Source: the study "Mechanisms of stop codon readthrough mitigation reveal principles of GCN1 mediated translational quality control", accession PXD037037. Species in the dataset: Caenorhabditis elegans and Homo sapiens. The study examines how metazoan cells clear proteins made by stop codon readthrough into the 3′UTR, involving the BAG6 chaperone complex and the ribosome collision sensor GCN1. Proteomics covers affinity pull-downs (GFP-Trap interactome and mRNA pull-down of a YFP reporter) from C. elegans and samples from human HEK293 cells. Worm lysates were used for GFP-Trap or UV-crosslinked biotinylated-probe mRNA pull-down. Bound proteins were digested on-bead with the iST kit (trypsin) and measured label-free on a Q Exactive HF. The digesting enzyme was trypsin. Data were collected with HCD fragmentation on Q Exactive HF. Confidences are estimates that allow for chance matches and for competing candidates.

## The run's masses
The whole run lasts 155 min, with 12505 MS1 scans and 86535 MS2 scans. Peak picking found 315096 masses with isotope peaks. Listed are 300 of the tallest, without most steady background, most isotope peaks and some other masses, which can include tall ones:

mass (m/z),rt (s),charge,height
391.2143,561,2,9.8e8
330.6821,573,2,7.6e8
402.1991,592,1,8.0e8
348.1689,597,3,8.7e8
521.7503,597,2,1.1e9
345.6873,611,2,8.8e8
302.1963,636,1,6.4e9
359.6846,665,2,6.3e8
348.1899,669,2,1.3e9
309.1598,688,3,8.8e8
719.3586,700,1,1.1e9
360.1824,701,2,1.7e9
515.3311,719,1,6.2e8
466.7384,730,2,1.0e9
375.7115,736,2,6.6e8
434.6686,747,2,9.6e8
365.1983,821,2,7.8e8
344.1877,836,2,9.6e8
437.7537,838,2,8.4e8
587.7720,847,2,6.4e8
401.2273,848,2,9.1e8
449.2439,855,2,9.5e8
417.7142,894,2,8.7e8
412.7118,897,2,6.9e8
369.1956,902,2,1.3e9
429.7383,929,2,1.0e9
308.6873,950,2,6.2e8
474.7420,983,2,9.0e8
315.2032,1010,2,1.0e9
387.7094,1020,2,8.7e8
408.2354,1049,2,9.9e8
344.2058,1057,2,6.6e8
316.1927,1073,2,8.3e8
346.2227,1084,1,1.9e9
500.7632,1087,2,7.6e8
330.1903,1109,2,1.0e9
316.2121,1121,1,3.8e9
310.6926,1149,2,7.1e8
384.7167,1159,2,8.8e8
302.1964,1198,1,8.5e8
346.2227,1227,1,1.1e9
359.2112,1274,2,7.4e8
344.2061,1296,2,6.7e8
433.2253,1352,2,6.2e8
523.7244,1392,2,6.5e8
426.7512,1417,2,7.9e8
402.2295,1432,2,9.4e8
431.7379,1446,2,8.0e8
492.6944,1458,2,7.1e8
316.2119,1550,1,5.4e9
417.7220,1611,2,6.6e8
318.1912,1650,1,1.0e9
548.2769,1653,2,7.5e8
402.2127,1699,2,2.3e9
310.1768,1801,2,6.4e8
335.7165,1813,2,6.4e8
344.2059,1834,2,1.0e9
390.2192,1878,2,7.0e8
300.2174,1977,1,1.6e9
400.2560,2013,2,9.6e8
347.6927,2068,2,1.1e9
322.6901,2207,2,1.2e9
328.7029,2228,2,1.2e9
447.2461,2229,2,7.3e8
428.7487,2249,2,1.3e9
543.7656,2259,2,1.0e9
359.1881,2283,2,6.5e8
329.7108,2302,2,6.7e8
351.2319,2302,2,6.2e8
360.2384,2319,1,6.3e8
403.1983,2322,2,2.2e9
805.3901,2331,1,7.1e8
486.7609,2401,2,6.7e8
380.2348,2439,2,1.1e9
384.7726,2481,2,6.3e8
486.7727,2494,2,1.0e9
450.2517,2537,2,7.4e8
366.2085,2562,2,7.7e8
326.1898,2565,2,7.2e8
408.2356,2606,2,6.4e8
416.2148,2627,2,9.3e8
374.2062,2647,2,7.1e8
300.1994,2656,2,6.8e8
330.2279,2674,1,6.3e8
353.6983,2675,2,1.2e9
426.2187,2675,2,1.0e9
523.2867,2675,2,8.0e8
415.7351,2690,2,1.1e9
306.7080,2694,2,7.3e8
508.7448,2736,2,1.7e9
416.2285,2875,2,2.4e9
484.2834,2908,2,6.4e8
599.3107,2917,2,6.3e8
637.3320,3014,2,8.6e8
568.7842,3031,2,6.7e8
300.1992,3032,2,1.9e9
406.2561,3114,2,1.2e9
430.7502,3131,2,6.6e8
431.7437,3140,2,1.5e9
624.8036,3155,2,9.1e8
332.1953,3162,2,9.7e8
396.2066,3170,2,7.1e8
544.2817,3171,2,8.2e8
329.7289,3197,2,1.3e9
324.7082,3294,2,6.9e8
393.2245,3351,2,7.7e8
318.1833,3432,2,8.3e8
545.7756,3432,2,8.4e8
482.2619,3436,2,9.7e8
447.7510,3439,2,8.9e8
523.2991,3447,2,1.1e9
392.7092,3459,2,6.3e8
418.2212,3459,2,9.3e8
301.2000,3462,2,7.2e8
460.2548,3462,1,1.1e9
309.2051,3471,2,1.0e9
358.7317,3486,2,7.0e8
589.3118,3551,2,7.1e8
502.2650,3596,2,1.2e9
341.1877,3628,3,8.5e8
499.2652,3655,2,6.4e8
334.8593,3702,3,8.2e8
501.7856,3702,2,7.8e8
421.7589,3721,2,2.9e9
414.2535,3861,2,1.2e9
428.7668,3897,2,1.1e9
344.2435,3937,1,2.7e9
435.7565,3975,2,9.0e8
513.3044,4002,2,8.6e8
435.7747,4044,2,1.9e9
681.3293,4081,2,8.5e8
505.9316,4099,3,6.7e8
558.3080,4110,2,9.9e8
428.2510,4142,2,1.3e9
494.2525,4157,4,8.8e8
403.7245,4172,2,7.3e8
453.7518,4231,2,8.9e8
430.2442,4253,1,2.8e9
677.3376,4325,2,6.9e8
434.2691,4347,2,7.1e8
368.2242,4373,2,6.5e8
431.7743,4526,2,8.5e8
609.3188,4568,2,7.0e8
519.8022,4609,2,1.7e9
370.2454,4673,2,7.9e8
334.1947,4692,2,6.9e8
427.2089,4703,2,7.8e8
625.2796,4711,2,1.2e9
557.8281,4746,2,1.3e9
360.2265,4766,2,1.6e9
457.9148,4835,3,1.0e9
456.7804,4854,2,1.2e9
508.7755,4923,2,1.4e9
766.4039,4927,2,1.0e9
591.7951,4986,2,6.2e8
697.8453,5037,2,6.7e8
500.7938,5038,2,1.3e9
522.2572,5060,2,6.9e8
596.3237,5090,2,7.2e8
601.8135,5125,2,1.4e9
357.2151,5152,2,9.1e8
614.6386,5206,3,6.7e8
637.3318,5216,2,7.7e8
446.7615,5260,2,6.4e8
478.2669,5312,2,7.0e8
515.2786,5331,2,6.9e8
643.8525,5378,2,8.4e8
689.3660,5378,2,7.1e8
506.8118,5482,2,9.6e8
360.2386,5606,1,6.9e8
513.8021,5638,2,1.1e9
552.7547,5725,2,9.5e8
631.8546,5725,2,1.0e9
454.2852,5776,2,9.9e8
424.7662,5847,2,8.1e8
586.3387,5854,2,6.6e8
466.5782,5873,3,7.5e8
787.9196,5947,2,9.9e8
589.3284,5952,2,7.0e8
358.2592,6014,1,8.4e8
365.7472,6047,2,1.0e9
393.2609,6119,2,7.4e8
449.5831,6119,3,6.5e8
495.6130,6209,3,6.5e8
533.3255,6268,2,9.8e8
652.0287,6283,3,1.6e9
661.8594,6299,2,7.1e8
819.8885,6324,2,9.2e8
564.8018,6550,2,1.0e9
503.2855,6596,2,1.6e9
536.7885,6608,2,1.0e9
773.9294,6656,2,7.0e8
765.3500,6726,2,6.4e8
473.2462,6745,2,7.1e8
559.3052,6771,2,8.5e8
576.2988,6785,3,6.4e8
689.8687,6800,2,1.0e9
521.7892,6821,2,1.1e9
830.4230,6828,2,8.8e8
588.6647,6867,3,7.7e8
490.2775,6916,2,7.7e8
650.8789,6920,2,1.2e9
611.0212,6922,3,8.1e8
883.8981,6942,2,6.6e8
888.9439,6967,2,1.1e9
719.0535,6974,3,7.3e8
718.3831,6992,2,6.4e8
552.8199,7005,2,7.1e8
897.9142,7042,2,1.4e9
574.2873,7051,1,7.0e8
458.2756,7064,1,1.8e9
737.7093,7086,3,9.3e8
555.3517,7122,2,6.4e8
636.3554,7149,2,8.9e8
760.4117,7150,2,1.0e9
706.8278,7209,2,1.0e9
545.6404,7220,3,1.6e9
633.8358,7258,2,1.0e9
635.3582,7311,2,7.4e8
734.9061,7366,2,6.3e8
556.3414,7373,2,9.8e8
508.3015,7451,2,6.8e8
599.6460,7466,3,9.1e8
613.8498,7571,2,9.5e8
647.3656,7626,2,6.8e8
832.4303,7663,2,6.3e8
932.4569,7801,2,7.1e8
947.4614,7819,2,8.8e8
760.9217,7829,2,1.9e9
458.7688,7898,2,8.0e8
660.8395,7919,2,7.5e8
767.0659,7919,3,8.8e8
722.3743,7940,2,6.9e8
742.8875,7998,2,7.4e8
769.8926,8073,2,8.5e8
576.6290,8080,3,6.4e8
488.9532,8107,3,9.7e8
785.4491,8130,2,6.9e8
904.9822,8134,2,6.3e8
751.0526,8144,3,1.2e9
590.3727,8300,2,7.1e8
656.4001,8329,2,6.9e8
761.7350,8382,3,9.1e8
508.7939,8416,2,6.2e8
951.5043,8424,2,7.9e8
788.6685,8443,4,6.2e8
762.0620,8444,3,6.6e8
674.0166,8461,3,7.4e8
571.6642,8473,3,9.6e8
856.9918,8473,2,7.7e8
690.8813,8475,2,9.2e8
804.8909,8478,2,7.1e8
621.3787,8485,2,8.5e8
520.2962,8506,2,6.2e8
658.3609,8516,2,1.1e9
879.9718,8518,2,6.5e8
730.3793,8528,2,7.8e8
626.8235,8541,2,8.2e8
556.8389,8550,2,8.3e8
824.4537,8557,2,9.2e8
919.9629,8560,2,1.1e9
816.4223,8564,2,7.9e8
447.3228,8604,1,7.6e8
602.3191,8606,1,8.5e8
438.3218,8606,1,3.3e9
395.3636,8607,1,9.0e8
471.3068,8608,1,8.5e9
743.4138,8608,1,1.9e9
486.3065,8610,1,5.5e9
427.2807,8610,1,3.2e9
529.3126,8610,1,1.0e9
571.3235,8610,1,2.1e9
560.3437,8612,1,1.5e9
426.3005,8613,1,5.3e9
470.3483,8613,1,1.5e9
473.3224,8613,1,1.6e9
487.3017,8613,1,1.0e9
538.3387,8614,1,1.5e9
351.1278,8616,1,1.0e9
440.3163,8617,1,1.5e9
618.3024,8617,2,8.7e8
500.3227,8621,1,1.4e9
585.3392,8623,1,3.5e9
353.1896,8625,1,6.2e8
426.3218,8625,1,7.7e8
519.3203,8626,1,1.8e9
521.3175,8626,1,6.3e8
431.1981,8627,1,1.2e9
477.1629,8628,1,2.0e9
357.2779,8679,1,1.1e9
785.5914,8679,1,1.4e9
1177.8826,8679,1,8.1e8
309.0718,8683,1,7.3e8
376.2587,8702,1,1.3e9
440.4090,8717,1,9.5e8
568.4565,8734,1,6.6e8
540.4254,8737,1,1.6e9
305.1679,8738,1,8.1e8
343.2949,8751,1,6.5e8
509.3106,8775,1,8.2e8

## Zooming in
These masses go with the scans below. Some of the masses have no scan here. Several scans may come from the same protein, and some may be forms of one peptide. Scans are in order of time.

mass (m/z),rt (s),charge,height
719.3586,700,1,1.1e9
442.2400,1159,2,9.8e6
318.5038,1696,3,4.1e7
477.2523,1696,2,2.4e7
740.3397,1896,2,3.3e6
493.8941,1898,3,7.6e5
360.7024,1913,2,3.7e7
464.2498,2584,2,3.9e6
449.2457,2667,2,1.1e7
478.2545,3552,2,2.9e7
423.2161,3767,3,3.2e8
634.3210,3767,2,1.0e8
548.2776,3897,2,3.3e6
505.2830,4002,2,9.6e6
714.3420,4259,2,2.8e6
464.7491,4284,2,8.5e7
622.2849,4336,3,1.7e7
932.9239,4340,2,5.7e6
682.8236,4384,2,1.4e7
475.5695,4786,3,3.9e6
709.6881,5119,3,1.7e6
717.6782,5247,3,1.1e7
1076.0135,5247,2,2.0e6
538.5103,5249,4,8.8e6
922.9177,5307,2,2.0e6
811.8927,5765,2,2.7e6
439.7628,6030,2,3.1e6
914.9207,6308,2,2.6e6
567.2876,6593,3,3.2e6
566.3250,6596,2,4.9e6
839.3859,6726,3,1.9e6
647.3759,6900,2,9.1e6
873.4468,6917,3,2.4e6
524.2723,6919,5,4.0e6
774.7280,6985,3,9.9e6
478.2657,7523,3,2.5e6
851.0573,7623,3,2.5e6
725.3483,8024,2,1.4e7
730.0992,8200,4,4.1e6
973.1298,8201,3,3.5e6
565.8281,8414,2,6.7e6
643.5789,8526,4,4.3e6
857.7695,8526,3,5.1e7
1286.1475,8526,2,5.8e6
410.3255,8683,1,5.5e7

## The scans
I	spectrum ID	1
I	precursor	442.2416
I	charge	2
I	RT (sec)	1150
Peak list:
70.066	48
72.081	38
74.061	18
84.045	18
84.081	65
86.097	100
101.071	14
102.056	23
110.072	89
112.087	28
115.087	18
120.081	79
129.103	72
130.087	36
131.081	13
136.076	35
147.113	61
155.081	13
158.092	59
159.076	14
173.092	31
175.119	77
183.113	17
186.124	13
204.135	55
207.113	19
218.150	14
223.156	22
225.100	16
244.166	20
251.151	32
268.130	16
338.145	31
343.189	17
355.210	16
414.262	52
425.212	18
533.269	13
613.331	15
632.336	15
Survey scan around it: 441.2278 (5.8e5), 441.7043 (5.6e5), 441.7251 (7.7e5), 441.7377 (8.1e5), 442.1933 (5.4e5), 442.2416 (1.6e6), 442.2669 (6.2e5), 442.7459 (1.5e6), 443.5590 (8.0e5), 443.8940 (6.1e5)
Fragment ions: -
Candidate: unknown

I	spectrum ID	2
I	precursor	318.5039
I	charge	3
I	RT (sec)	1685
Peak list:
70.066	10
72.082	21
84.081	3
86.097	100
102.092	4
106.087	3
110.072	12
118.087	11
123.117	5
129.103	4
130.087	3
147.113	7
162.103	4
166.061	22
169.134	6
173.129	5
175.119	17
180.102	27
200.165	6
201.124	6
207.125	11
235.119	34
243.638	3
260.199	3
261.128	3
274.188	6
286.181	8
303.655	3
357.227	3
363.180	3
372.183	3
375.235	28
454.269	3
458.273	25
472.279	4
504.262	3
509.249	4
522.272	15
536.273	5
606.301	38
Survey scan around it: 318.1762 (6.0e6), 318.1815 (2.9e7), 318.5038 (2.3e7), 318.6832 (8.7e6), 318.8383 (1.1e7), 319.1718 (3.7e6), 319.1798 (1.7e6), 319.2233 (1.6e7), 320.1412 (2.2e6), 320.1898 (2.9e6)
Fragment ions: 175.119 y1 +R, 509.249 y4 +GYN, 606.301 y5 +P, 303.655 y5^2+, 372.183 y6^2+ +H, 70.066 Imm-P, 86.097 Imm-L/I, 110.072 Imm-H
Candidate: LPHPGYNR, fairly confident, 95%

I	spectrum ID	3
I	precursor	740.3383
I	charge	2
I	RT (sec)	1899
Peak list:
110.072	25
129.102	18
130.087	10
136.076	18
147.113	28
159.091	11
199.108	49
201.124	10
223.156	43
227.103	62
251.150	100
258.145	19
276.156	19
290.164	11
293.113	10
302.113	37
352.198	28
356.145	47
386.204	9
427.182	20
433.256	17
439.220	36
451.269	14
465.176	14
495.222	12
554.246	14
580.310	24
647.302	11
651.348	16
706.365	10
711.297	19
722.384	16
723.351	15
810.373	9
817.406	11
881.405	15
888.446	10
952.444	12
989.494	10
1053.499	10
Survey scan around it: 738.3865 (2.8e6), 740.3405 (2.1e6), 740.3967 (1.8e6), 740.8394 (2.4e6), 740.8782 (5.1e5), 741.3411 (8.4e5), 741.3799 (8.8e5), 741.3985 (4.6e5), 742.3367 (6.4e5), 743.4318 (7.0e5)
Fragment ions: 147.113 y1 +K, 495.222 y4 +M[+15.9949]NS, 711.297 y6 +TD, 810.373 y7 +V, 881.405 y8 +A, 952.444 y9 +A, 1053.499 y10 +T, 227.103 b2 +PE, 356.145 b3 +E, 427.182 b4 +A, 129.102 y1-H2O, 130.087 y1-NH3, 647.302 y6-CH4SO, 817.406 y8-CH4SO, 888.446 y9-CH4SO, 989.494 y10-CH4SO, 199.108 a2
Candidate: PEEATAAVTDM[+15.9949]NSK, confident, 99%

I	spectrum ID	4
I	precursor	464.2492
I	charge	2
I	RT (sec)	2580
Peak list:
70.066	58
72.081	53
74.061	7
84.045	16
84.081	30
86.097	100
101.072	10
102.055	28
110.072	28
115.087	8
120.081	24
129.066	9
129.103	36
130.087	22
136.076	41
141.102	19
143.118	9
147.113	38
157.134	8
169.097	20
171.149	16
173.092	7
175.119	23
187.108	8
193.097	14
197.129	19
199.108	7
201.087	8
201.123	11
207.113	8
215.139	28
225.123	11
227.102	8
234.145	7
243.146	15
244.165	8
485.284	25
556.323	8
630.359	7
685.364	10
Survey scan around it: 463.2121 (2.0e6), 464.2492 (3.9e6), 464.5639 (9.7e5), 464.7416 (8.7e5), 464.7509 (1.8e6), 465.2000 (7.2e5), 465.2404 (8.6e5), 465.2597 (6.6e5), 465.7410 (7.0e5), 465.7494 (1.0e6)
Fragment ions: 175.119 y1 +R, 630.359 y5, 169.097 b2 +AP, 141.102 a2, 70.066 Imm-P, 84.045 Imm-E-H2O, 86.097 Imm-L/I, 102.055 Imm-E
Candidate: APEDLNIR, tentative, 55% / EIEAPGGVR, doubtful, 20%
More than one sequence is compatible with the scan.

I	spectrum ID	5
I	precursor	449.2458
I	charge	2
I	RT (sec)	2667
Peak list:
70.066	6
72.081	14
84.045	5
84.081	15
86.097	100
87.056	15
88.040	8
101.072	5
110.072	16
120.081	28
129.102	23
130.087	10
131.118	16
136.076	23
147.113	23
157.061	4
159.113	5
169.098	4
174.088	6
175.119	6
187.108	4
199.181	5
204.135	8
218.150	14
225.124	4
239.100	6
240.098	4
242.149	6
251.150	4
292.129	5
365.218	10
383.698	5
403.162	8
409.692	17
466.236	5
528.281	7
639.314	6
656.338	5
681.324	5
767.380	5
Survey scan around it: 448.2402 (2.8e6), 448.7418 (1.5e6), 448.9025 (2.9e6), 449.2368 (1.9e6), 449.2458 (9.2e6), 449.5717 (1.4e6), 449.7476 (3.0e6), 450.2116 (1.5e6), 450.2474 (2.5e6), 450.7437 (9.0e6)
Fragment ions: 147.113 y1 +K, 218.150 y2 +A, 365.218 y3 +F, 528.281 y4 +Y, 656.338 y5 +Q, 242.149 b2 +IQ, 129.102 y1-H2O, 130.087 y1-NH3, 639.314 y5-NH3, 767.380 y6-NH3, 225.124 b2-NH3, 292.129 internal-QY, 84.045 Imm-Q-NH3, 84.081 Imm-K-NH3, 86.097 Imm-L/I, 101.072 Imm-Q, 120.081 Imm-F, 136.076 Imm-Y
Candidate: IQQYFAK, confident, 99%

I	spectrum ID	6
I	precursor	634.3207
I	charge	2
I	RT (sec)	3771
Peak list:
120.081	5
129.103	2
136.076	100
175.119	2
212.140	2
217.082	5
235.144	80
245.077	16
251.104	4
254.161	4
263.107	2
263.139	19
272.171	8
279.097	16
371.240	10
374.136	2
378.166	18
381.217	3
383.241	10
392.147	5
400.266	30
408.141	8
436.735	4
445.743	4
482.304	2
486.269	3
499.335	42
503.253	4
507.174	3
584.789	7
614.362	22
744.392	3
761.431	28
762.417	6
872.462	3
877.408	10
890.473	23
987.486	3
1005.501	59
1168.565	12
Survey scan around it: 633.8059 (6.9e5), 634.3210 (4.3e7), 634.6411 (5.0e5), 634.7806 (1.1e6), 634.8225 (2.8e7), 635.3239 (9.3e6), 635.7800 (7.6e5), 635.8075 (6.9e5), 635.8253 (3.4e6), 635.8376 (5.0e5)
Fragment ions: 400.266 y3 +PRK, 499.335 y4 +V, 614.362 y5 +D, 761.431 y6 +F, 381.217 y6^2+, 890.473 y7 +E, 445.743 y7^2+, 1005.501 y8 +D, 503.253 y8^2+, 1168.565 y9 +Y, 584.789 y9^2+, 263.139 b2 +VY, 378.166 b3 +D, 129.103 y1-H2O, 383.241 y3-NH3, 482.304 y4-NH3, 872.462 y7-H2O, 436.735 y7-H2O^2+, 987.486 y8-H2O, 235.144 a2, 217.082 internal-DE-CO, 245.077 internal-DE, 251.104 internal-YD-CO, 254.161 internal-PR, 279.097 internal-YD, 374.136 internal-DEF-H2O, 392.147 internal-DEF, 408.141 internal-YDE, 507.174 internal-DEFD, 120.081 Imm-F, 136.076 Imm-Y
Candidate: VYDEFDVPRK, confident, 99%

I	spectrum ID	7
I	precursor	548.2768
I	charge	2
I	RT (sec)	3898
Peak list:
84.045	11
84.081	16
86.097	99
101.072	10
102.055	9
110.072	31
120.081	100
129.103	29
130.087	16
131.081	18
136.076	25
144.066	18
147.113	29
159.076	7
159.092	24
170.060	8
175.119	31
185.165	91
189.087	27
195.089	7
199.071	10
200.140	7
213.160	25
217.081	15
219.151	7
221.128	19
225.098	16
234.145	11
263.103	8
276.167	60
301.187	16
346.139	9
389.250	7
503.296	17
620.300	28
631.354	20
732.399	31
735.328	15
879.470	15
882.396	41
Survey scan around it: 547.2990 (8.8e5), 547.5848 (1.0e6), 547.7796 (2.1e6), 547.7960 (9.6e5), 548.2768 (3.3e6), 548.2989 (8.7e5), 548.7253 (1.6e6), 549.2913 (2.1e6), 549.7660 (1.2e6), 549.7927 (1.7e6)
Fragment ions: 175.119 y1 +R, 276.167 y2 +T, 389.250 y3 +L, 503.296 y4 +N, 631.354 y5 +Q, 732.399 y6 +T, 879.470 y7 +F, 217.081 b2 +DT, 199.071 b2-H2O, 346.139 b3-H2O, 189.087 a2, 84.045 Imm-Q-NH3, 86.097 Imm-L/I, 101.072 Imm-Q, 120.081 Imm-F
Candidate: DTFTQNLTR, confident, 99%

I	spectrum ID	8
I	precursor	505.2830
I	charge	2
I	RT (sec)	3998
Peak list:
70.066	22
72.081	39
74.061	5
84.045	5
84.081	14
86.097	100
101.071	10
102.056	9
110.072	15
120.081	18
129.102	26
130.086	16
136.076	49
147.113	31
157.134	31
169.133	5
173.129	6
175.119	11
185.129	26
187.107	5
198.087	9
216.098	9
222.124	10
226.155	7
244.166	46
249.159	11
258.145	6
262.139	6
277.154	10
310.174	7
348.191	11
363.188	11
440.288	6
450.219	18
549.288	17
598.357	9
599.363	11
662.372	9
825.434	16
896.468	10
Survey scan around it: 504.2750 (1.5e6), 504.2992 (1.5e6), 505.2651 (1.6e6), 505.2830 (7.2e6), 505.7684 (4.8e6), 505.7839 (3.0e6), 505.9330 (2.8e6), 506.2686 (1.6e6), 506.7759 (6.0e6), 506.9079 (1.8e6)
Fragment ions: 147.113 y1 +K, 262.139 y2 +D, 363.188 y3 +T, 450.219 y4 +S, 549.288 y5 +V, 662.372 y6 +L, 825.434 y7 +Y, 896.468 y8 +A, 185.129 b2 +IA, 348.191 b3 +Y, 129.102 y1-H2O, 130.086 y1-NH3, 157.134 a2, 187.107 internal-VS, 249.159 internal-YL-CO, 277.154 internal-YL, 72.081 Imm-V, 74.061 Imm-T, 84.081 Imm-K-NH3, 86.097 Imm-L/I, 136.076 Imm-Y
Candidate: IAYLVSTDK, confident, 99%

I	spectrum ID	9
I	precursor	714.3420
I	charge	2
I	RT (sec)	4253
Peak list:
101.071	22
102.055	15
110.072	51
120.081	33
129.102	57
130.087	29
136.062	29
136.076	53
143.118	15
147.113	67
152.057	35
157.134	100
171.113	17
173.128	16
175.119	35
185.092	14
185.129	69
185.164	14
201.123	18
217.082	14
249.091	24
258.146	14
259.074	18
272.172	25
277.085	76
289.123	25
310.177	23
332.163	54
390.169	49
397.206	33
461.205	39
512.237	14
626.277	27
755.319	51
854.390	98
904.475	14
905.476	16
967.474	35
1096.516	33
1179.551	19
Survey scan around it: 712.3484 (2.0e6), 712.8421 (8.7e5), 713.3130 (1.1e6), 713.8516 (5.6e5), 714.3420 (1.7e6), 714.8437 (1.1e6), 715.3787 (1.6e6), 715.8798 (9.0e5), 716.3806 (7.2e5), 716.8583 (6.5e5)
Fragment ions: 147.113 y1 +K, 310.177 y2 +Y, 397.206 y3 +S, 512.237 y4 +D, 626.277 y5 +N, 755.319 y6 +E, 854.390 y7 +V, 967.474 y8 +I, 1096.516 y9 +E, 185.129 b2 +AI, 332.163 b3 +M[+15.9949], 461.205 b4 +E, 129.102 y1-H2O, 130.087 y1-NH3, 1179.551 y10-CH4SO, 157.134 a2, 249.091 internal-M[+15.9949]E-CO, 259.074 internal-M[+15.9949]E-H2O, 277.085 internal-M[+15.9949]E, 390.169 internal-IM[+15.9949]E, 102.055 Imm-E, 136.076 Imm-Y
Candidate: AIM[+15.9949]EIVENDSYK, confident, 99%

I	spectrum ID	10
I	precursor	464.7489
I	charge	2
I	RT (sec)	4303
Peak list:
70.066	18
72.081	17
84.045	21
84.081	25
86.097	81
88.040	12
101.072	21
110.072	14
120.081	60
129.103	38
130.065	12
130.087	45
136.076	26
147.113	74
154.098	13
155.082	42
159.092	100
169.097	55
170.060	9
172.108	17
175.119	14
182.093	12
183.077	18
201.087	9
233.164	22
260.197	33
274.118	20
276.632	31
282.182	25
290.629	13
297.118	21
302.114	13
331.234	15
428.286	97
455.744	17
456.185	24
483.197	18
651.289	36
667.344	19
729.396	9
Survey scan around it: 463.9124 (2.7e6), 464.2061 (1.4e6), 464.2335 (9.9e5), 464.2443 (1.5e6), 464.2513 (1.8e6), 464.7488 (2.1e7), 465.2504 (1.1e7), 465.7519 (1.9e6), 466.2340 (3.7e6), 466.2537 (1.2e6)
Fragment ions: 147.113 y1 +K, 260.197 y2 +I, 331.234 y3 +A, 428.286 y4 +P, 729.396 y6 +DW, 129.103 y1-H2O, 130.087 y1-NH3, 182.093 b2-H2O, 183.077 b2-NH3, 297.118 b3-H2O, 483.197 b4-H2O, 651.289 b6-H2O, 101.072 a1, 172.108 a2, 455.744 precursor-H2O^2+, 169.097 internal-PA, 274.118 internal-DW-CO, 282.182 internal-PAI, 302.114 internal-DW, 70.066 Imm-P, 84.045 Imm-Q-NH3, 84.081 Imm-K-NH3, 86.097 Imm-L/I, 88.040 Imm-D, 159.092 Imm-W
Candidate: QADWPAIK, confident, 98%

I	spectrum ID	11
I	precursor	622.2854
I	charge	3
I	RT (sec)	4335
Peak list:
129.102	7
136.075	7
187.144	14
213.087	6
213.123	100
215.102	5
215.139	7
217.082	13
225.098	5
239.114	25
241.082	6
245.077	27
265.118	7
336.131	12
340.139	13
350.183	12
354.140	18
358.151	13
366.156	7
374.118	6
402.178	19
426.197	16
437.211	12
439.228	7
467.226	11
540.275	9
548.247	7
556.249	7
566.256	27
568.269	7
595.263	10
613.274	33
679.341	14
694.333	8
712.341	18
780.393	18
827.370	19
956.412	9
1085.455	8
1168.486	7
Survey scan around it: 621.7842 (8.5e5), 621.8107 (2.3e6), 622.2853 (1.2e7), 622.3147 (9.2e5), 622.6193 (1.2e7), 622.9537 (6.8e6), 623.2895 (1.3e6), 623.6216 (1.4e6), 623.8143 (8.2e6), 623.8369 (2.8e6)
Fragment ions: 213.123 y2 +PP, 350.183 y3 +H, 437.211 y4 +S, 566.256 y5 +E, 679.341 y6 +I, 780.393 y7 +T, 239.114 b2 +HT, 402.178 b3 +Y, 556.249 b5 +PG, 613.274 b6 +G, 712.341 b7 +V, 827.370 b8 +D, 956.412 b9 +E, 1085.455 b10 +E, 548.247 y5-H2O, 595.263 b6-H2O, 694.333 b7-H2O, 1168.486 b11-H2O, 187.144 internal-TI-CO, 215.102 internal-VD, 215.139 internal-TI, 217.082 internal-ES, 225.098 internal-SH, 245.077 internal-DE, 265.118 internal-TY, 336.131 internal-ESH-H2O, 354.140 internal-ESH, 374.118 internal-DEE, 426.197 internal-PGGVD, 467.226 internal-IESH, 136.075 Imm-Y
Candidate: HTYPGGVDEETIESHPP, confident, 99%

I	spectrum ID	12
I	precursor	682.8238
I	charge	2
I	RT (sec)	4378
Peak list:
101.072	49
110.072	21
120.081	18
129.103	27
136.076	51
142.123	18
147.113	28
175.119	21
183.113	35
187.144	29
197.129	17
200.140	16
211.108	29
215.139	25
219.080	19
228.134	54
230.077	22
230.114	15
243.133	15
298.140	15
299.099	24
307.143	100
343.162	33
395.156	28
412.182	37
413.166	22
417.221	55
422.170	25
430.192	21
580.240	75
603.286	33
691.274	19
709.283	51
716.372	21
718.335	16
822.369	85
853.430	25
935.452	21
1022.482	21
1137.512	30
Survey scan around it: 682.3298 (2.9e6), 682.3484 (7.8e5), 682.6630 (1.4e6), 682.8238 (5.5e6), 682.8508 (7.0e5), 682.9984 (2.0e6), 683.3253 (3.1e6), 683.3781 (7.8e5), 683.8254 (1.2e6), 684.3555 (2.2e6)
Fragment ions: 147.113 y1 +K, 307.143 y2 +C[+57.0215], 422.170 y3 +D, 580.240 y5 +GT, 709.283 y6 +E, 822.369 y7 +L, 935.452 y8 +I, 1022.482 y9 +S, 1137.512 y10 +D, 228.134 b2 +LN, 343.162 b3 +D, 430.192 b4 +S, 129.103 y1-H2O, 691.274 y6-H2O, 211.108 b2-NH3, 412.182 b4-H2O, 413.166 b4-NH3, 200.140 a2, 215.139 internal-LE-CO, 230.077 internal-ND, 243.133 internal-LE
Candidate: LNDSILEGTDC[+57.0215]K, confident, 99%

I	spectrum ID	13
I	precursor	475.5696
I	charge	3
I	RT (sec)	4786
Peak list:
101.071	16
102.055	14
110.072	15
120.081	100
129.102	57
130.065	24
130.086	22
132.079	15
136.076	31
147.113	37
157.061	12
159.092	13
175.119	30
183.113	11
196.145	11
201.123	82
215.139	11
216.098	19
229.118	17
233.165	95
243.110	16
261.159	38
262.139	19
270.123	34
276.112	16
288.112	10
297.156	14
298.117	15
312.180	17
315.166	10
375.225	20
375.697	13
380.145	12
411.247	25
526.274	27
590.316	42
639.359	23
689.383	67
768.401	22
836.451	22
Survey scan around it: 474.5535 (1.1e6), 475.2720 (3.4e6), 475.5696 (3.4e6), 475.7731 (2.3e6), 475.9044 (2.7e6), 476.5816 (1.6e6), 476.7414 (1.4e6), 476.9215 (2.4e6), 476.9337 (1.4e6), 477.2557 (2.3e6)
Fragment ions: 175.119 y1 +R, 312.180 y2 +H, 411.247 y3 +V, 526.274 y4 +D, 639.359 y5 +L, 768.401 y6 +E, 375.697 y6-H2O^2+, 298.117 b2-H2O, 102.055 a1, 101.071 Imm-Q, 110.072 Imm-H, 159.092 Imm-W
Candidate: EWNQVELDVHR, confident, 99%

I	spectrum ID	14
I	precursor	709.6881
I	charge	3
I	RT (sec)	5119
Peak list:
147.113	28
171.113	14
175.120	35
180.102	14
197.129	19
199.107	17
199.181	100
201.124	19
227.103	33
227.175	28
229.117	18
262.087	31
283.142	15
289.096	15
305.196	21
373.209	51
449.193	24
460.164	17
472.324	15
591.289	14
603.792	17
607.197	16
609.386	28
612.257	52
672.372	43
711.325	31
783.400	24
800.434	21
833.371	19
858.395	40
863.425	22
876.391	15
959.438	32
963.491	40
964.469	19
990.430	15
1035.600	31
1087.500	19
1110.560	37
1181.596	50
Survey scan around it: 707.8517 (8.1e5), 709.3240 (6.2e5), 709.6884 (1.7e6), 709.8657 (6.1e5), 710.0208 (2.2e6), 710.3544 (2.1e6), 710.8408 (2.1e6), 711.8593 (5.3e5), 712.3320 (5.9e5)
Fragment ions: 147.113 y1 +K, 373.209 y3 +PE, 672.372 y6 +GNK, 800.434 y7 +Q, 963.491 y8 +Y, 1110.560 y9 +F, 1181.596 y10 +A, 227.175 b2 +LI, 833.371 b7, 783.400 y7-NH3, 199.181 a2, 199.107 internal-PE-CO, 227.103 internal-PE, 262.087 internal-M[+15.9949]N
Candidate: LIM[+15.9949]NSEEIAFYQGNKPEK, confident, 99%

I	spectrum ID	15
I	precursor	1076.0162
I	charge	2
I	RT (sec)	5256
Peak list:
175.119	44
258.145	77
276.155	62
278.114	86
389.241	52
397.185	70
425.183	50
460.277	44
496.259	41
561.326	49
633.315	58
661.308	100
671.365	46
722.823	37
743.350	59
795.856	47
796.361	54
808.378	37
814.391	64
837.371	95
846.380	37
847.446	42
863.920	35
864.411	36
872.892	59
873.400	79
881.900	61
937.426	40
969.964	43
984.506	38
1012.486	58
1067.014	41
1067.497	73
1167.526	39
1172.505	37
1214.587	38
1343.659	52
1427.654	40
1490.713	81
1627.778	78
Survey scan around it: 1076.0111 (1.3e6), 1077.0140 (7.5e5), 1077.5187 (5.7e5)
Fragment ions: 276.155 y2 +EK, 389.241 y3 +I, 460.277 y4 +A, 561.326 y5 +T, 847.446 y8 +SAQ, 984.506 y9 +H, 1214.587 y11 +TE, 1343.659 y12 +E, 1490.713 y13 +F, 1627.778 y14 +H, 814.391 y14^2+, 863.920 y15^2+ +V, 278.114 b3 +GYG, 425.183 b4 +F, 661.308 b6 +VH, 808.378 b7 +F, 937.426 b8 +E, 1167.526 b10 +TE, 795.856 b14^2+, 846.380 b15^2+ +T, 881.900 b16^2+ +A, 258.145 y2-H2O, 671.365 y6-H2O, 722.823 b13-H2O^2+, 837.371 b15-H2O^2+, 872.892 b16-H2O^2+, 397.185 a4, 633.315 a6, 1067.014 precursor-H2O^2+, 1067.497 precursor-NH3^2+, 796.361 b14^2+ isotope, 873.400 b16-H2O^2+ isotope
Candidate: GYGFVHFETEHSAQTAIEK, confident, 99%

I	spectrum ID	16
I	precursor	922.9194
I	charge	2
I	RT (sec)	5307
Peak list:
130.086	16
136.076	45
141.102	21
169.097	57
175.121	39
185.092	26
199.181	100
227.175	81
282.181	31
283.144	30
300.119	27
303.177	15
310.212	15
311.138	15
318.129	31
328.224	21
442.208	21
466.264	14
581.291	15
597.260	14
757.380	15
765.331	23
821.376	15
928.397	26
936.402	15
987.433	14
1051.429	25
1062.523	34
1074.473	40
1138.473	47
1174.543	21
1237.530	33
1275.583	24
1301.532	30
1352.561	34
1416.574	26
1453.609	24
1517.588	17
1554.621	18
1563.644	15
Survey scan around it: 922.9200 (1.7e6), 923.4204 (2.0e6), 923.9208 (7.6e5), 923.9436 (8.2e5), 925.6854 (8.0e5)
Fragment ions: 175.121 y1 +R, 303.177 y2 +Q, 821.376 y6, 936.402 y7 +D, 1051.429 y8 +D, 1138.473 y9 +S, 1301.532 y10 +Y, 1416.574 y11 +D, 1517.588 y12 +T, 227.175 b2 +LL, 328.224 b3 +T, 757.380 y6-CH4SO, 987.433 y8-CH4SO, 1074.473 y9-CH4SO, 1237.530 y10-CH4SO, 1352.561 y11-CH4SO, 1453.609 y12-CH4SO, 310.212 b3-H2O, 199.181 a2, 300.119 internal-TTD-H2O, 318.129 internal-TTD, 136.076 Imm-Y
Candidate: LLTTDYSDDEEM[+15.9949]LQR, confident, 99%

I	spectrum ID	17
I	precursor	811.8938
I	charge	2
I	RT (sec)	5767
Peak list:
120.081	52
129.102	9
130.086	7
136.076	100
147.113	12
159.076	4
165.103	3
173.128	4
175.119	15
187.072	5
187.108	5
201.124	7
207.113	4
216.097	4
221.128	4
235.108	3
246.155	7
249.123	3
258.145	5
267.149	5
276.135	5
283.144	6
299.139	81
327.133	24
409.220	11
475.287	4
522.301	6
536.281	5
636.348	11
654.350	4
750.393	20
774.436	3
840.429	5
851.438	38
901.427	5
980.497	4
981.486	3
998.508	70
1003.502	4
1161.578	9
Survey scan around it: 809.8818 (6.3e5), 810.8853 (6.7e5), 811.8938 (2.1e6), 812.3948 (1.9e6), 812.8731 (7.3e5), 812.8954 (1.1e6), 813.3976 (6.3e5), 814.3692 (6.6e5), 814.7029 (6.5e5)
Fragment ions: -
Candidate: unassigned

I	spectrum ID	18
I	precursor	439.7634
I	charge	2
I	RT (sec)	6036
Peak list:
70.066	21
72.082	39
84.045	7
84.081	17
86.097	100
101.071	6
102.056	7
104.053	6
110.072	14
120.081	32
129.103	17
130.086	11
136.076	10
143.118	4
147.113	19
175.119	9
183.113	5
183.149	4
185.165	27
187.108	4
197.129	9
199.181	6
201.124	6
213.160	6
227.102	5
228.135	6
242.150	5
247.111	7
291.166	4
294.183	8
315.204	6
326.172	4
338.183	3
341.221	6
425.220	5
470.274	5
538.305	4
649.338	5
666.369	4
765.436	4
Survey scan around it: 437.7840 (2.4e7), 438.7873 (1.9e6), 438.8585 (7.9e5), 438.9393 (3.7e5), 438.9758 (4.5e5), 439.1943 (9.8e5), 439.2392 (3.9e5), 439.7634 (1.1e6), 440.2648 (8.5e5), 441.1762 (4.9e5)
Fragment ions: 147.113 y1 +K, 294.183 y2 +F, 425.220 y3 +M, 538.305 y4 +L, 666.369 y5 +Q, 765.436 y6 +V, 213.160 b2 +IV, 341.221 b3 +Q, 129.103 y1-H2O, 130.086 y1-NH3, 649.338 y5-NH3, 185.165 a2, 228.135 internal-VQ, 242.150 internal-QL, 72.082 Imm-V, 84.045 Imm-Q-NH3, 84.081 Imm-K-NH3, 86.097 Imm-L/I, 101.071 Imm-Q, 104.053 Imm-M, 120.081 Imm-F
Candidate: IVQLMFK, fairly confident, 95%

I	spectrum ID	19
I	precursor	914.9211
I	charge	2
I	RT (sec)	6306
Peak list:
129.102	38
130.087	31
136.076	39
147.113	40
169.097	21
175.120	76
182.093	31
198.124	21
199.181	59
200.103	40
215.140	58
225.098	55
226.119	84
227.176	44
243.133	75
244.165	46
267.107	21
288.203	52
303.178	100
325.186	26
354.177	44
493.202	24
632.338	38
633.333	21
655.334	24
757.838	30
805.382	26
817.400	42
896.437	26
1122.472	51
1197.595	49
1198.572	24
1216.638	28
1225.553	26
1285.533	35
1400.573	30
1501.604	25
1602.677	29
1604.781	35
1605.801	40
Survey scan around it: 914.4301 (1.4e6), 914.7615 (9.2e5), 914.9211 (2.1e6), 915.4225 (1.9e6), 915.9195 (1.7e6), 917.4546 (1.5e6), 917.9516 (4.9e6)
Relative to scan 16, the neutral mass is about 16.00 Da lighter. The peaks in common include scan 16's b2, y1 and y2. Moved by the same mass: that scan's y6 to 805.382, y9 to 1122.472, y10 to 1285.533, y11 to 1400.573, y12 to 1501.604.
Fragment ions: 175.120 y1 +R, 303.178 y2 +Q, 805.382 y6, 1122.472 y9 +SDD, 1285.533 y10 +Y, 1400.573 y11 +D, 1501.604 y12 +T, 1602.677 y13 +T, 227.176 b2 +LL, 199.181 a2, 136.076 Imm-Y
Candidate: LLTTDYSDDEEMLQR, confident, 99%

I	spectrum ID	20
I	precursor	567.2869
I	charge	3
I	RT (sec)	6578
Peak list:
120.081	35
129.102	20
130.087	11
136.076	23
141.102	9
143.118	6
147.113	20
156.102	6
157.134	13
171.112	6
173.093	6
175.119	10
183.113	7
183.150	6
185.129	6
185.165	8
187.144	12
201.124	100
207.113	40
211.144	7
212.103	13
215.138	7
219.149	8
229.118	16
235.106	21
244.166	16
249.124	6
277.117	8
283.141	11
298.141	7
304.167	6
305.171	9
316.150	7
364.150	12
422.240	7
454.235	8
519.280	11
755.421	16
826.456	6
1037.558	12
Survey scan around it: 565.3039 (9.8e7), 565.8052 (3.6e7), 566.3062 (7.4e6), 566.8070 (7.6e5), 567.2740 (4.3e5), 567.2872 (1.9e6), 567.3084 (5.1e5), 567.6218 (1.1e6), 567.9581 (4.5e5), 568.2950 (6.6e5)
Fragment ions: -
Candidate: unknown

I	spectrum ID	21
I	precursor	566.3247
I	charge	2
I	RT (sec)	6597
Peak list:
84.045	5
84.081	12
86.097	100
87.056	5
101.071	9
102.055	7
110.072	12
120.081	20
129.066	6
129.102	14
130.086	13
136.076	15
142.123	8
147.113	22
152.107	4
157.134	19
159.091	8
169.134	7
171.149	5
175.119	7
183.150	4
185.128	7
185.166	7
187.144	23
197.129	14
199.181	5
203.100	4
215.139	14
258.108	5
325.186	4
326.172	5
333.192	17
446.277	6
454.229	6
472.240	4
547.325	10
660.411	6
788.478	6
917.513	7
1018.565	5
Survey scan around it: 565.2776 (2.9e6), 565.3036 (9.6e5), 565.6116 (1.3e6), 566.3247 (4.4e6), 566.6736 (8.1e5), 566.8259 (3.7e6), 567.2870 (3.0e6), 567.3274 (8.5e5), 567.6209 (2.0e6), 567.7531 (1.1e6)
Fragment ions: 147.113 y1 +K, 333.192 y2 +W, 446.277 y3 +L, 547.325 y4 +T, 660.411 y5 +I, 788.478 y6 +Q, 917.513 y7 +E, 1018.565 y8 +T, 215.139 b2 +LT, 472.240 b4 +EQ, 129.102 y1-H2O, 130.086 y1-NH3, 197.129 b2-H2O, 326.172 b3-H2O, 454.229 b4-H2O, 187.144 a2, 258.108 internal-EQ, 84.045 Imm-E-H2O, 84.081 Imm-K-NH3, 86.097 Imm-L/I, 101.071 Imm-Q, 102.055 Imm-E, 159.091 Imm-W
Candidate: LTEQITLWK, confident, 99%

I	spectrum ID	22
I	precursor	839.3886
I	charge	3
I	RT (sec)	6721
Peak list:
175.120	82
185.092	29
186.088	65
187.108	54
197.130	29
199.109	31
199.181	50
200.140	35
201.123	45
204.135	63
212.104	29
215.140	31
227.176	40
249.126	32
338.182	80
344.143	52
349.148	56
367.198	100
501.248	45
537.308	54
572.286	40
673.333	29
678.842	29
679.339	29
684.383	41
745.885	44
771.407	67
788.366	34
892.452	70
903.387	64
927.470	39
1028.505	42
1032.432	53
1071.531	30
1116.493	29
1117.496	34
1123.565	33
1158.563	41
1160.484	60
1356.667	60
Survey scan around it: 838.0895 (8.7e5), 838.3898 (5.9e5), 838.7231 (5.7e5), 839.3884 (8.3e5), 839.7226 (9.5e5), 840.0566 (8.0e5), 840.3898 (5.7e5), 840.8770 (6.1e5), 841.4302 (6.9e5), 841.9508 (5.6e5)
Fragment ions: 204.135 y2 +GK, 367.198 y3 +Y, 537.308 y5 +GI, 684.383 y6 +F, 771.407 y7 +S, 1071.531 y9 +NW, 1158.563 y10 +S, 1356.667 y12 +PT, 678.842 y12^2+, 201.123 b2 +VT, 338.182 b3 +H, 501.248 b4 +Y, 572.286 b5 +A, 673.333 b6 +T, 788.366 b7 +D, 903.387 b8 +D, 1032.432 b9 +E, 1160.484 b10 +Q, 187.108 y2-NH3, 199.109 internal-PT, 679.339 y12^2+ isotope
Candidate: VTHYATDDEQPTSNWSFGIYGK, confident, 99%

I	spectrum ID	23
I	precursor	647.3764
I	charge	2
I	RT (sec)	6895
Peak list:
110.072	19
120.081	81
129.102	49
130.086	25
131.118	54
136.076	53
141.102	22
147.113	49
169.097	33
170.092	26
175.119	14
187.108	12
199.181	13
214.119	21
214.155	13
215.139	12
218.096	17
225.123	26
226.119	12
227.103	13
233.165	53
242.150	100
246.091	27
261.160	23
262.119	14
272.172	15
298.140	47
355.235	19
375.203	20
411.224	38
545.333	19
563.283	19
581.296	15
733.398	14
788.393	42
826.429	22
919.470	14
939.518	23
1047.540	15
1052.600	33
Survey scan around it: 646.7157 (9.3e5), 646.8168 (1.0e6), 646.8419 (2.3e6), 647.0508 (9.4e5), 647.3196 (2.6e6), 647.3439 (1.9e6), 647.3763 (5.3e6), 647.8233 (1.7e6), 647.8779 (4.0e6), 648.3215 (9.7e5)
Fragment ions: 147.113 y1 +K, 411.224 y3 +TY, 826.429 y7, 939.518 y8 +L, 1052.600 y9 +L, 242.150 b2 +LQ, 355.235 b3 +L, 129.102 y1-H2O, 130.086 y1-NH3, 225.123 b2-NH3, 214.155 a2, 136.076 Imm-Y
Candidate: LQLLNSTLTYK, confident, 99%

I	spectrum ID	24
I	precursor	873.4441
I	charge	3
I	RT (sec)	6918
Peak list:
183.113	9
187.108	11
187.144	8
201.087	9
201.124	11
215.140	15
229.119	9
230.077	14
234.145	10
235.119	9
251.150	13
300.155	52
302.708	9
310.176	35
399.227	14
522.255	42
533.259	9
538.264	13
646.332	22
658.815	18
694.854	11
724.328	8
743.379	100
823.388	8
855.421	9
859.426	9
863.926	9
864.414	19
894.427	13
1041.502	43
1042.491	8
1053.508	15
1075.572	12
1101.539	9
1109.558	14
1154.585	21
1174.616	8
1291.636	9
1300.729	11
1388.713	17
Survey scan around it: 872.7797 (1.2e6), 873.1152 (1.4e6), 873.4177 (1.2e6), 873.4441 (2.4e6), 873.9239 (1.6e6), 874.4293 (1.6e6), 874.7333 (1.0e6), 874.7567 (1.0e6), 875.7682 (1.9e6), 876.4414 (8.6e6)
Fragment ions: 310.176 y2 +YK, 522.255 y4 +PD, 859.426 y7 +SHL, 1109.558 y9 +HL, 1053.508 y19^2+, 300.155 b3 +VAE, 399.227 b4 +V, 823.388 b16^2+, 1154.585 b22^2+, 1101.539 y20-NH3^2+, 230.077 internal-N[+0.9840]GG
Candidate: VAEVLAN[+0.9840]GGHDVTMIHLSHLPDYK via the M+1 peak, fairly confident, 90%

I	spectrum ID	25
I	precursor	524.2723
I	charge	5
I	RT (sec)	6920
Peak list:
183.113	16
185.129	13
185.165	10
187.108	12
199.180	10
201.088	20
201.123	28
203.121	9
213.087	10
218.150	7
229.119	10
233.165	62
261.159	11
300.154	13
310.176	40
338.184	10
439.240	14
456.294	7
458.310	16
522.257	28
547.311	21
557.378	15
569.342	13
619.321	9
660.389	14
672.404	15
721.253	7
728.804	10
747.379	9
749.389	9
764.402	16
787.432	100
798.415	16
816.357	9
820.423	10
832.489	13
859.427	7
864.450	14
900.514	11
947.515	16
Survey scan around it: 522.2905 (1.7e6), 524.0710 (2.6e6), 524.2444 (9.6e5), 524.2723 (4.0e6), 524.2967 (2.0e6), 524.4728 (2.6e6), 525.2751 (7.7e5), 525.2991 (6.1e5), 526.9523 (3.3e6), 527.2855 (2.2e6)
Fragment ions: 310.176 y2 +YK, 522.257 y4 +PD, 859.427 y7 +SHL, 300.154 b3 +VAE
Candidate: VAEVLANGGHDVTMIHLSHLPDYK via the M+1 peak, tentative, 60%

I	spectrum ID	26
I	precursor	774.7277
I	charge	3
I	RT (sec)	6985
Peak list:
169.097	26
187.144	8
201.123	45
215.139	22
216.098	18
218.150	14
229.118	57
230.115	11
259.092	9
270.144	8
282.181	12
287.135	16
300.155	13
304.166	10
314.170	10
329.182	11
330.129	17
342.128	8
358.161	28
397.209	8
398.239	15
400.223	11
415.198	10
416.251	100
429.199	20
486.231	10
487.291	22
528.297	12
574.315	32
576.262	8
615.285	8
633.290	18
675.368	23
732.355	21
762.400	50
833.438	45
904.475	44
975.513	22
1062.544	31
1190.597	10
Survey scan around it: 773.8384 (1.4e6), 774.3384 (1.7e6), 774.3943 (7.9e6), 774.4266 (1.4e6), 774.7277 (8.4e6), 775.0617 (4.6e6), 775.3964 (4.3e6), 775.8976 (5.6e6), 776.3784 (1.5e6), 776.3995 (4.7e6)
Fragment ions: 218.150 y2 +AK, 416.251 y4 +PT, 487.291 y5 +A, 574.315 y6 +S, 675.368 y7 +T, 762.400 y8 +S, 833.438 y9 +A, 904.475 y10 +A, 975.513 y11 +A, 1062.544 y12 +S, 1190.597 y13 +Q, 229.118 b2 +VE, 358.161 b3 +E, 429.199 b4 +A, 576.262 b5 +F, 633.290 b6 +G, 732.355 b7 +V, 398.239 y4-H2O, 329.182 y7-H2O^2+, 201.123 a2, 169.097 internal-AP, 187.144 internal-LT-CO, 215.139 internal-LT, 216.098 internal-TN, 230.115 internal-SAA, 259.092 internal-EE, 270.144 internal-APT, 287.135 internal-TNA, 304.166 internal-FGV, 330.129 internal-EEA
Candidate: VEEAFGVLTNAQSAAASTSAPTAK via the M+1 peak, confident, 99%

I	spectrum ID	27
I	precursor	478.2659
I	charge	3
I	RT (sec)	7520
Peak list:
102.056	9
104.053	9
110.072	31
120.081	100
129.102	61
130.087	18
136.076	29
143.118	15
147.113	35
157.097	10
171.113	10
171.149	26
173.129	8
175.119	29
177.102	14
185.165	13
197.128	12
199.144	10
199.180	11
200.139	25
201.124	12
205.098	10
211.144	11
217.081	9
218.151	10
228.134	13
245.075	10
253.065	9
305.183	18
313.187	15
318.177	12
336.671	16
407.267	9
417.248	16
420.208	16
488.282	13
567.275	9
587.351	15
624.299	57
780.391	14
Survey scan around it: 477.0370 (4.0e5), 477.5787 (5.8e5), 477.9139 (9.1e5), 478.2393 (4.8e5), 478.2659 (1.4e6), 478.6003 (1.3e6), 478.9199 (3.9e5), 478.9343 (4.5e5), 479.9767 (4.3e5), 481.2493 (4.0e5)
Fragment ions: 147.113 y1 +K, 218.151 y2 +A, 305.183 y3 +S, 420.208 y4 +D, 567.275 y5 +F, 624.299 y6 +G, 780.391 y8 +GV, 199.144 b2 +VV, 313.187 b3 +N, 129.102 y1-H2O, 130.087 y1-NH3, 200.139 y2-H2O, 201.124 y2-NH3, 171.149 a2, 143.118 internal-IG-CO, 157.097 internal-GV, 171.113 internal-IG, 177.102 internal-GF-CO, 205.098 internal-GF, 228.134 internal-NI, 120.081 Imm-F
Candidate: VVNIGGLGVGFDSAK, confident, 99%

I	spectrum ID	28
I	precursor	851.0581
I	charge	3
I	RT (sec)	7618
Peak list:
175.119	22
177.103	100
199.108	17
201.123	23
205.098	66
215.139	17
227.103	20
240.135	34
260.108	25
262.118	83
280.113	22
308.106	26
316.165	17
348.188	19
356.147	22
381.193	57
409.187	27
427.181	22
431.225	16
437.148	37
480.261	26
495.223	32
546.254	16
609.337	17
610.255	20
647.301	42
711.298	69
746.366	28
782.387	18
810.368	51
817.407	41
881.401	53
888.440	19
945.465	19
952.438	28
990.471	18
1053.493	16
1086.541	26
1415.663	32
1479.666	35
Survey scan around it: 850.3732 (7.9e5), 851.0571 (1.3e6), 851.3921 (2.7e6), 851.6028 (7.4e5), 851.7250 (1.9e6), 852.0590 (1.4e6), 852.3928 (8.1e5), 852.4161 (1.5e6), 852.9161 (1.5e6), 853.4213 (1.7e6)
Against scan 3, the neutral mass is about 1071.49 Da heavier. Recurring here: that scan's y4, y6, y7, y8, y9 and y10.
Fragment ions: 348.188 y3 +NSK, 495.223 y4 +M[+15.9949], 610.255 y5 +D, 711.298 y6 +T, 810.368 y7 +V, 881.401 y8 +A, 952.438 y9 +A, 1053.493 y10 +T, 1479.666 y14, 205.098 b2 +GF, 262.118 b3 +G, 409.187 b4 +F, 431.225 y4-CH4SO, 546.254 y5-CH4SO, 647.301 y6-CH4SO, 746.366 y7-CH4SO, 817.407 y8-CH4SO, 888.440 y9-CH4SO, 1415.663 y14-CH4SO, 177.103 a2, 381.193 a4, 199.108 internal-PE-CO, 201.123 internal-VT, 227.103 internal-PE, 260.108 internal-VC[+57.0215], 280.113 internal-C[+57.0215]F-CO, 308.106 internal-C[+57.0215]F, 356.147 internal-PEE, 427.181 internal-PEEA, 437.148 internal-C[+57.0215]FE
Candidate: GFGFVC[+57.0215]FEKPEEATAAVTDM[+15.9949]NSK, confident, 99%

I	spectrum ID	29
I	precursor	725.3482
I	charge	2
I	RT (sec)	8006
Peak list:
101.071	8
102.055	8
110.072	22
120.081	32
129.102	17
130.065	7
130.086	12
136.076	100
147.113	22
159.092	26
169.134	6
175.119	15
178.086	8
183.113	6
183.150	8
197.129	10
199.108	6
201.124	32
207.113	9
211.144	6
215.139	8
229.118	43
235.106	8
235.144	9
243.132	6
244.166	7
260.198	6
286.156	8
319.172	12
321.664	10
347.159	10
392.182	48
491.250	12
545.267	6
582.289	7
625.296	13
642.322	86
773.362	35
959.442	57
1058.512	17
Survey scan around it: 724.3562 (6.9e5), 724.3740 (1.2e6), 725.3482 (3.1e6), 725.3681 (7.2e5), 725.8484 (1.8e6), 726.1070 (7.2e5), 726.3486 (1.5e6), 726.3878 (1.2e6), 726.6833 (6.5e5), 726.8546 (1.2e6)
Fragment ions: 175.119 y1 +R, 319.172 y3 +SG, 545.267 y5 +PE, 642.322 y6 +P, 321.664 y6^2+, 773.362 y7 +M, 959.442 y8 +W, 1058.512 y9 +V, 229.118 b2 +DL, 392.182 b3 +Y, 491.250 b4 +V, 625.296 y6-NH3, 201.124 a2, 286.156 internal-VW, 102.055 Imm-E, 136.076 Imm-Y, 159.092 Imm-W
Candidate: DLYVWMPPESGR, confident, 99%

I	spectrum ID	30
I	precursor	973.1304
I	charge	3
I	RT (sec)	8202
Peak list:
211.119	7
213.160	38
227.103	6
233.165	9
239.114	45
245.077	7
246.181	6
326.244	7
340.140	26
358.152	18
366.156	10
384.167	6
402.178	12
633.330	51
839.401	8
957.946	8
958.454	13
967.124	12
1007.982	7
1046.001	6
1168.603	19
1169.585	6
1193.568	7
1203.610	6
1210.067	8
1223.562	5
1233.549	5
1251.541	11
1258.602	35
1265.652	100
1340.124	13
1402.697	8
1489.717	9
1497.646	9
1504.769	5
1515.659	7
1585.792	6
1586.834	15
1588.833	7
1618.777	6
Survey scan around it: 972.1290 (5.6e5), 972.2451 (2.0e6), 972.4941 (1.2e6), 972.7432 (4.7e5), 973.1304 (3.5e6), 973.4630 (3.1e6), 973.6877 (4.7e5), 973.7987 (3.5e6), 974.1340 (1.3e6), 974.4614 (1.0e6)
Compared with scan 11, this peptide measures about 1052.53 Da heavier. The peaks in common include that scan's b2 and b3. Shifted by that mass: that scan's y2 to 1265.652 (y11 here), y3 to 1402.697 (y12 here), y4 to 1489.717 (y13 here), y5 to 1618.777 (y14 here).
Fragment ions: 1168.603 y10, 1265.652 y11 +P, 633.330 y11^2+, 1402.697 y12 +H, 1489.717 y13 +S, 1618.777 y14 +E, 1046.001 y18^2+, 1210.067 y22^2+, 1258.602 y23^2+ +P, 839.401 y23^3+, 1340.124 y24^2+ +Y, 239.114 b2 +HT, 402.178 b3 +Y, 1515.659 b14, 384.167 b3-H2O, 1497.646 b14-H2O, 211.119 a2, 967.124 precursor-H2O^3+, 245.077 internal-DE
Candidate: HTYPGGVDEETIESHPPTFETLFGTR, fairly confident, 90%

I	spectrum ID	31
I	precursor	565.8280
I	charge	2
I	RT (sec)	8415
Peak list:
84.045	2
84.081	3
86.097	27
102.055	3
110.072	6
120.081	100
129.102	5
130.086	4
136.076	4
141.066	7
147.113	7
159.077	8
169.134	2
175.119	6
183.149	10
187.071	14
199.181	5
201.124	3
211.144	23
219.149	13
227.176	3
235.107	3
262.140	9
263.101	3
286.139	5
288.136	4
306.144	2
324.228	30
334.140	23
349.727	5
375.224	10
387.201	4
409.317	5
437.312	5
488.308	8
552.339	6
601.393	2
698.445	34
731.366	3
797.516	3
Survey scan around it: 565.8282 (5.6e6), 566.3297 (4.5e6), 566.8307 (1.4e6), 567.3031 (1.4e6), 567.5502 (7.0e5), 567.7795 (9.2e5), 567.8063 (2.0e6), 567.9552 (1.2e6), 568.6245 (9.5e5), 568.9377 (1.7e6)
Fragment ions: 147.113 y1 +K, 262.140 y2 +D, 375.224 y3 +I, 488.308 y4 +L, 601.393 y5 +L, 698.445 y6 +P, 349.727 y6^2+, 797.516 y7 +V, 187.071 b2 +AD, 334.140 b3 +F, 129.102 y1-H2O, 130.086 y1-NH3, 159.077 a2, 306.144 a3, 183.149 internal-PL-CO, 199.181 internal-LL-CO, 211.144 internal-PL, 227.176 internal-LL, 235.107 internal-DF-CO, 263.101 internal-DF, 324.228 internal-PLL, 437.312 internal-PLLI, 552.339 internal-PLLID, 84.081 Imm-K-NH3, 86.097 Imm-L/I, 120.081 Imm-F
Candidate: ADFVPLLIDK, confident, 99%

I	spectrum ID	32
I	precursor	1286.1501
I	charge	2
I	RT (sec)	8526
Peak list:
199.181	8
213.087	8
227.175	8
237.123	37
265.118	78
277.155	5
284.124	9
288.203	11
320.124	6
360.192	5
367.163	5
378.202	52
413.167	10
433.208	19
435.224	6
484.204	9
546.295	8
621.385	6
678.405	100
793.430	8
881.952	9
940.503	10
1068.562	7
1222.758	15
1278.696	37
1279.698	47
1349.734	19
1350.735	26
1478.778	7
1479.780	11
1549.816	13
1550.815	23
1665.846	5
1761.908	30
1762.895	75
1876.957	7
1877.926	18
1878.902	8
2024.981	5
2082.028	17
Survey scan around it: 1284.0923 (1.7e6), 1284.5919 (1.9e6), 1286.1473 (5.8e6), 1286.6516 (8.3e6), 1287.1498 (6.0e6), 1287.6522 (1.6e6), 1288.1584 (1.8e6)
Fragment ions: 288.203 y2 +IR, 621.385 y5 +PHV, 678.405 y6 +G, 793.430 y7 +D, 940.503 y8 +F, 1068.562 y9 +Q, 1278.696 y11 +PL, 1349.734 y12 +A, 1478.778 y13 +E, 1549.816 y14 +A, 1761.908 y16 +PD, 265.118 b2 +TY, 378.202 b3 +L, 360.192 b3-H2O, 237.123 a2, 199.181 internal-LL-CO, 213.087 internal-DP, 227.175 internal-LL, 277.155 internal-YL, 284.124 internal-PDA, 320.124 internal-GFD, 413.167 internal-PDAE, 433.208 internal-LGFD, 484.204 internal-PDAEA, 1279.698 y11 isotope, 1350.735 y12 isotope, 1479.780 y13 isotope, 1550.815 y14 isotope
Candidate: TYLLGFDPDAEAPLQFDGPHVIR, confident, 99%

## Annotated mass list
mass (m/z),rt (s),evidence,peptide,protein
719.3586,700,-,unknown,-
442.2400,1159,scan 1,unknown,-
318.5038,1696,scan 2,LPHPGYNR,FIP (Fungus-Induced Protein) Related (Q23604)
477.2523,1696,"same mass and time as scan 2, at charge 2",LPHPGYNR,FIP (Fungus-Induced Protein) Related (Q23604)
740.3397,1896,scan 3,PEEATAAVTDM[+15.9949]NSK,pab-2
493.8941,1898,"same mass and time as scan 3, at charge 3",PEEATAAVTDM[+15.9949]NSK,pab-2
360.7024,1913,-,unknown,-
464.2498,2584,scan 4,APEDLNIR (uncertain),"pat-4, if the peptide is right"
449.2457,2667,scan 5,IQQYFAK,BTB domain-containing protein (Q9XUR6)
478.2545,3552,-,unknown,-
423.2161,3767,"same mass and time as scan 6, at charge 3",VYDEFDVPRK,FIP (Fungus-Induced Protein) Related (Q23604)
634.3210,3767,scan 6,VYDEFDVPRK,FIP (Fungus-Induced Protein) Related (Q23604)
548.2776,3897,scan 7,DTFTQNLTR,xpo-7
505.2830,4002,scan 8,IAYLVSTDK,npp-4
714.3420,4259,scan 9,AIM[+15.9949]EIVENDSYK,ugt-62
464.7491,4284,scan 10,QADWPAIK,asg-2
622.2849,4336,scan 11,HTYPGGVDEETIESHPP,col-8
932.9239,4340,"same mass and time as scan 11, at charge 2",HTYPGGVDEETIESHPP,col-8
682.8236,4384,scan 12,LNDSILEGTDC[+57.0215]K,pab-2
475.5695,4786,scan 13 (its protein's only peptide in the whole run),EWNQVELDVHR,tbc-20 (rests on one peptide)
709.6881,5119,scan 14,LIM[+15.9949]NSEEIAFYQGNKPEK,pmp-1
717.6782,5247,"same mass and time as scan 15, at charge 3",GYGFVHFETEHSAQTAIEK,pab-2
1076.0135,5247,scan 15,GYGFVHFETEHSAQTAIEK,pab-2
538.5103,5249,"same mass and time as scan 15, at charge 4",GYGFVHFETEHSAQTAIEK,pab-2
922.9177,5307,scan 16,LLTTDYSDDEEM[+15.9949]LQR,xpo-7
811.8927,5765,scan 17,unknown,-
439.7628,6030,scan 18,IVQLMFK,xpo-7
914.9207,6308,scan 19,LLTTDYSDDEEMLQR,xpo-7
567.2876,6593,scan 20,unknown,-
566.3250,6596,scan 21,LTEQITLWK,gsnl-1
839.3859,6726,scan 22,VTHYATDDEQPTSNWSFGIYGK,BTB domain-containing protein (Q9XUR6)
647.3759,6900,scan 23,LQLLNSTLTYK,pmp-1
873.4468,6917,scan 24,VAEVLAN[+0.9840]GGHDVTMIHLSHLPDYK via the M+1 peak,ugt-62
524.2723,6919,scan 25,VAEVLANGGHDVTMIHLSHLPDYK via the M+1 peak (uncertain),"ugt-62, if the peptide is right"
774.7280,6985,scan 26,VEEAFGVLTNAQSAAASTSAPTAK via the M+1 peak,pab-2
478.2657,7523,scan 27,VVNIGGLGVGFDSAK,ugt-62
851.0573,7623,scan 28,GFGFVC[+57.0215]FEKPEEATAAVTDM[+15.9949]NSK,pab-2
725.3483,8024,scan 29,DLYVWMPPESGR,gsnl-1
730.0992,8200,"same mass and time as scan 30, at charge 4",HTYPGGVDEETIESHPPTFETLFGTR,col-8
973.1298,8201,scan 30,HTYPGGVDEETIESHPPTFETLFGTR,col-8
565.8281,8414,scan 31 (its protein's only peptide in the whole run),ADFVPLLIDK,eif-2Bgamma (rests on one peptide)
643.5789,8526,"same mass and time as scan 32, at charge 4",TYLLGFDPDAEAPLQFDGPHVIR,nap-1
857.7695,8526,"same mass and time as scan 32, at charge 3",TYLLGFDPDAEAPLQFDGPHVIR,nap-1
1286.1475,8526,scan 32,TYLLGFDPDAEAPLQFDGPHVIR,nap-1
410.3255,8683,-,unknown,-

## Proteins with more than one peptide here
- Scans 2 and 6: 2 peptides of FIP (Fungus-Induced Protein) Related (CELE_ZK813.3, Q23604). These scans cover residues 49-66 of its 157 residues.
- Scans 3, 12, 15, 26 and 28: 5 peptides of Polyadenylate-binding protein (pab-2, Q19579). These scans cover residues 186-204, 298-309, 384-406 and 668-691 of its 692 residues.
- Scans 5 and 22: 2 peptides of BTB domain-containing protein (CELE_T05E12.3, Q9XUR6). These scans cover residues 198-219 and 242-248 of its 261 residues.
- Scans 7, 16, 18 and 19: 3 peptides of Exportin-7 (xpo-7, Q18476). These scans cover residues 264-270, 679-693 and 1063-1071 of its 1096 residues.
- Scans 9, 24 and 27: 3 peptides of UDP-glucuronosyltransferase (ugt-62, Q21603). These scans cover residues 37-60, 270-284 and 428-439 of its 531 residues. Scan 25 may belong here too.
- Scans 11 and 30: 2 peptides of Cuticle collagen 8 (col-8, P18833). These scans cover residues 48-73 of its 282 residues.
- Scans 14 and 23: 2 peptides of ABC transporter domain-containing protein (pmp-1, Q18597). These scans cover residues 7-17 and 280-297 of its 665 residues.
- Scans 21 and 29: 2 peptides of Gelsolin-like protein 1 (gsnl-1, Q21253). These scans cover residues 171-182 and 247-255 of its 475 residues.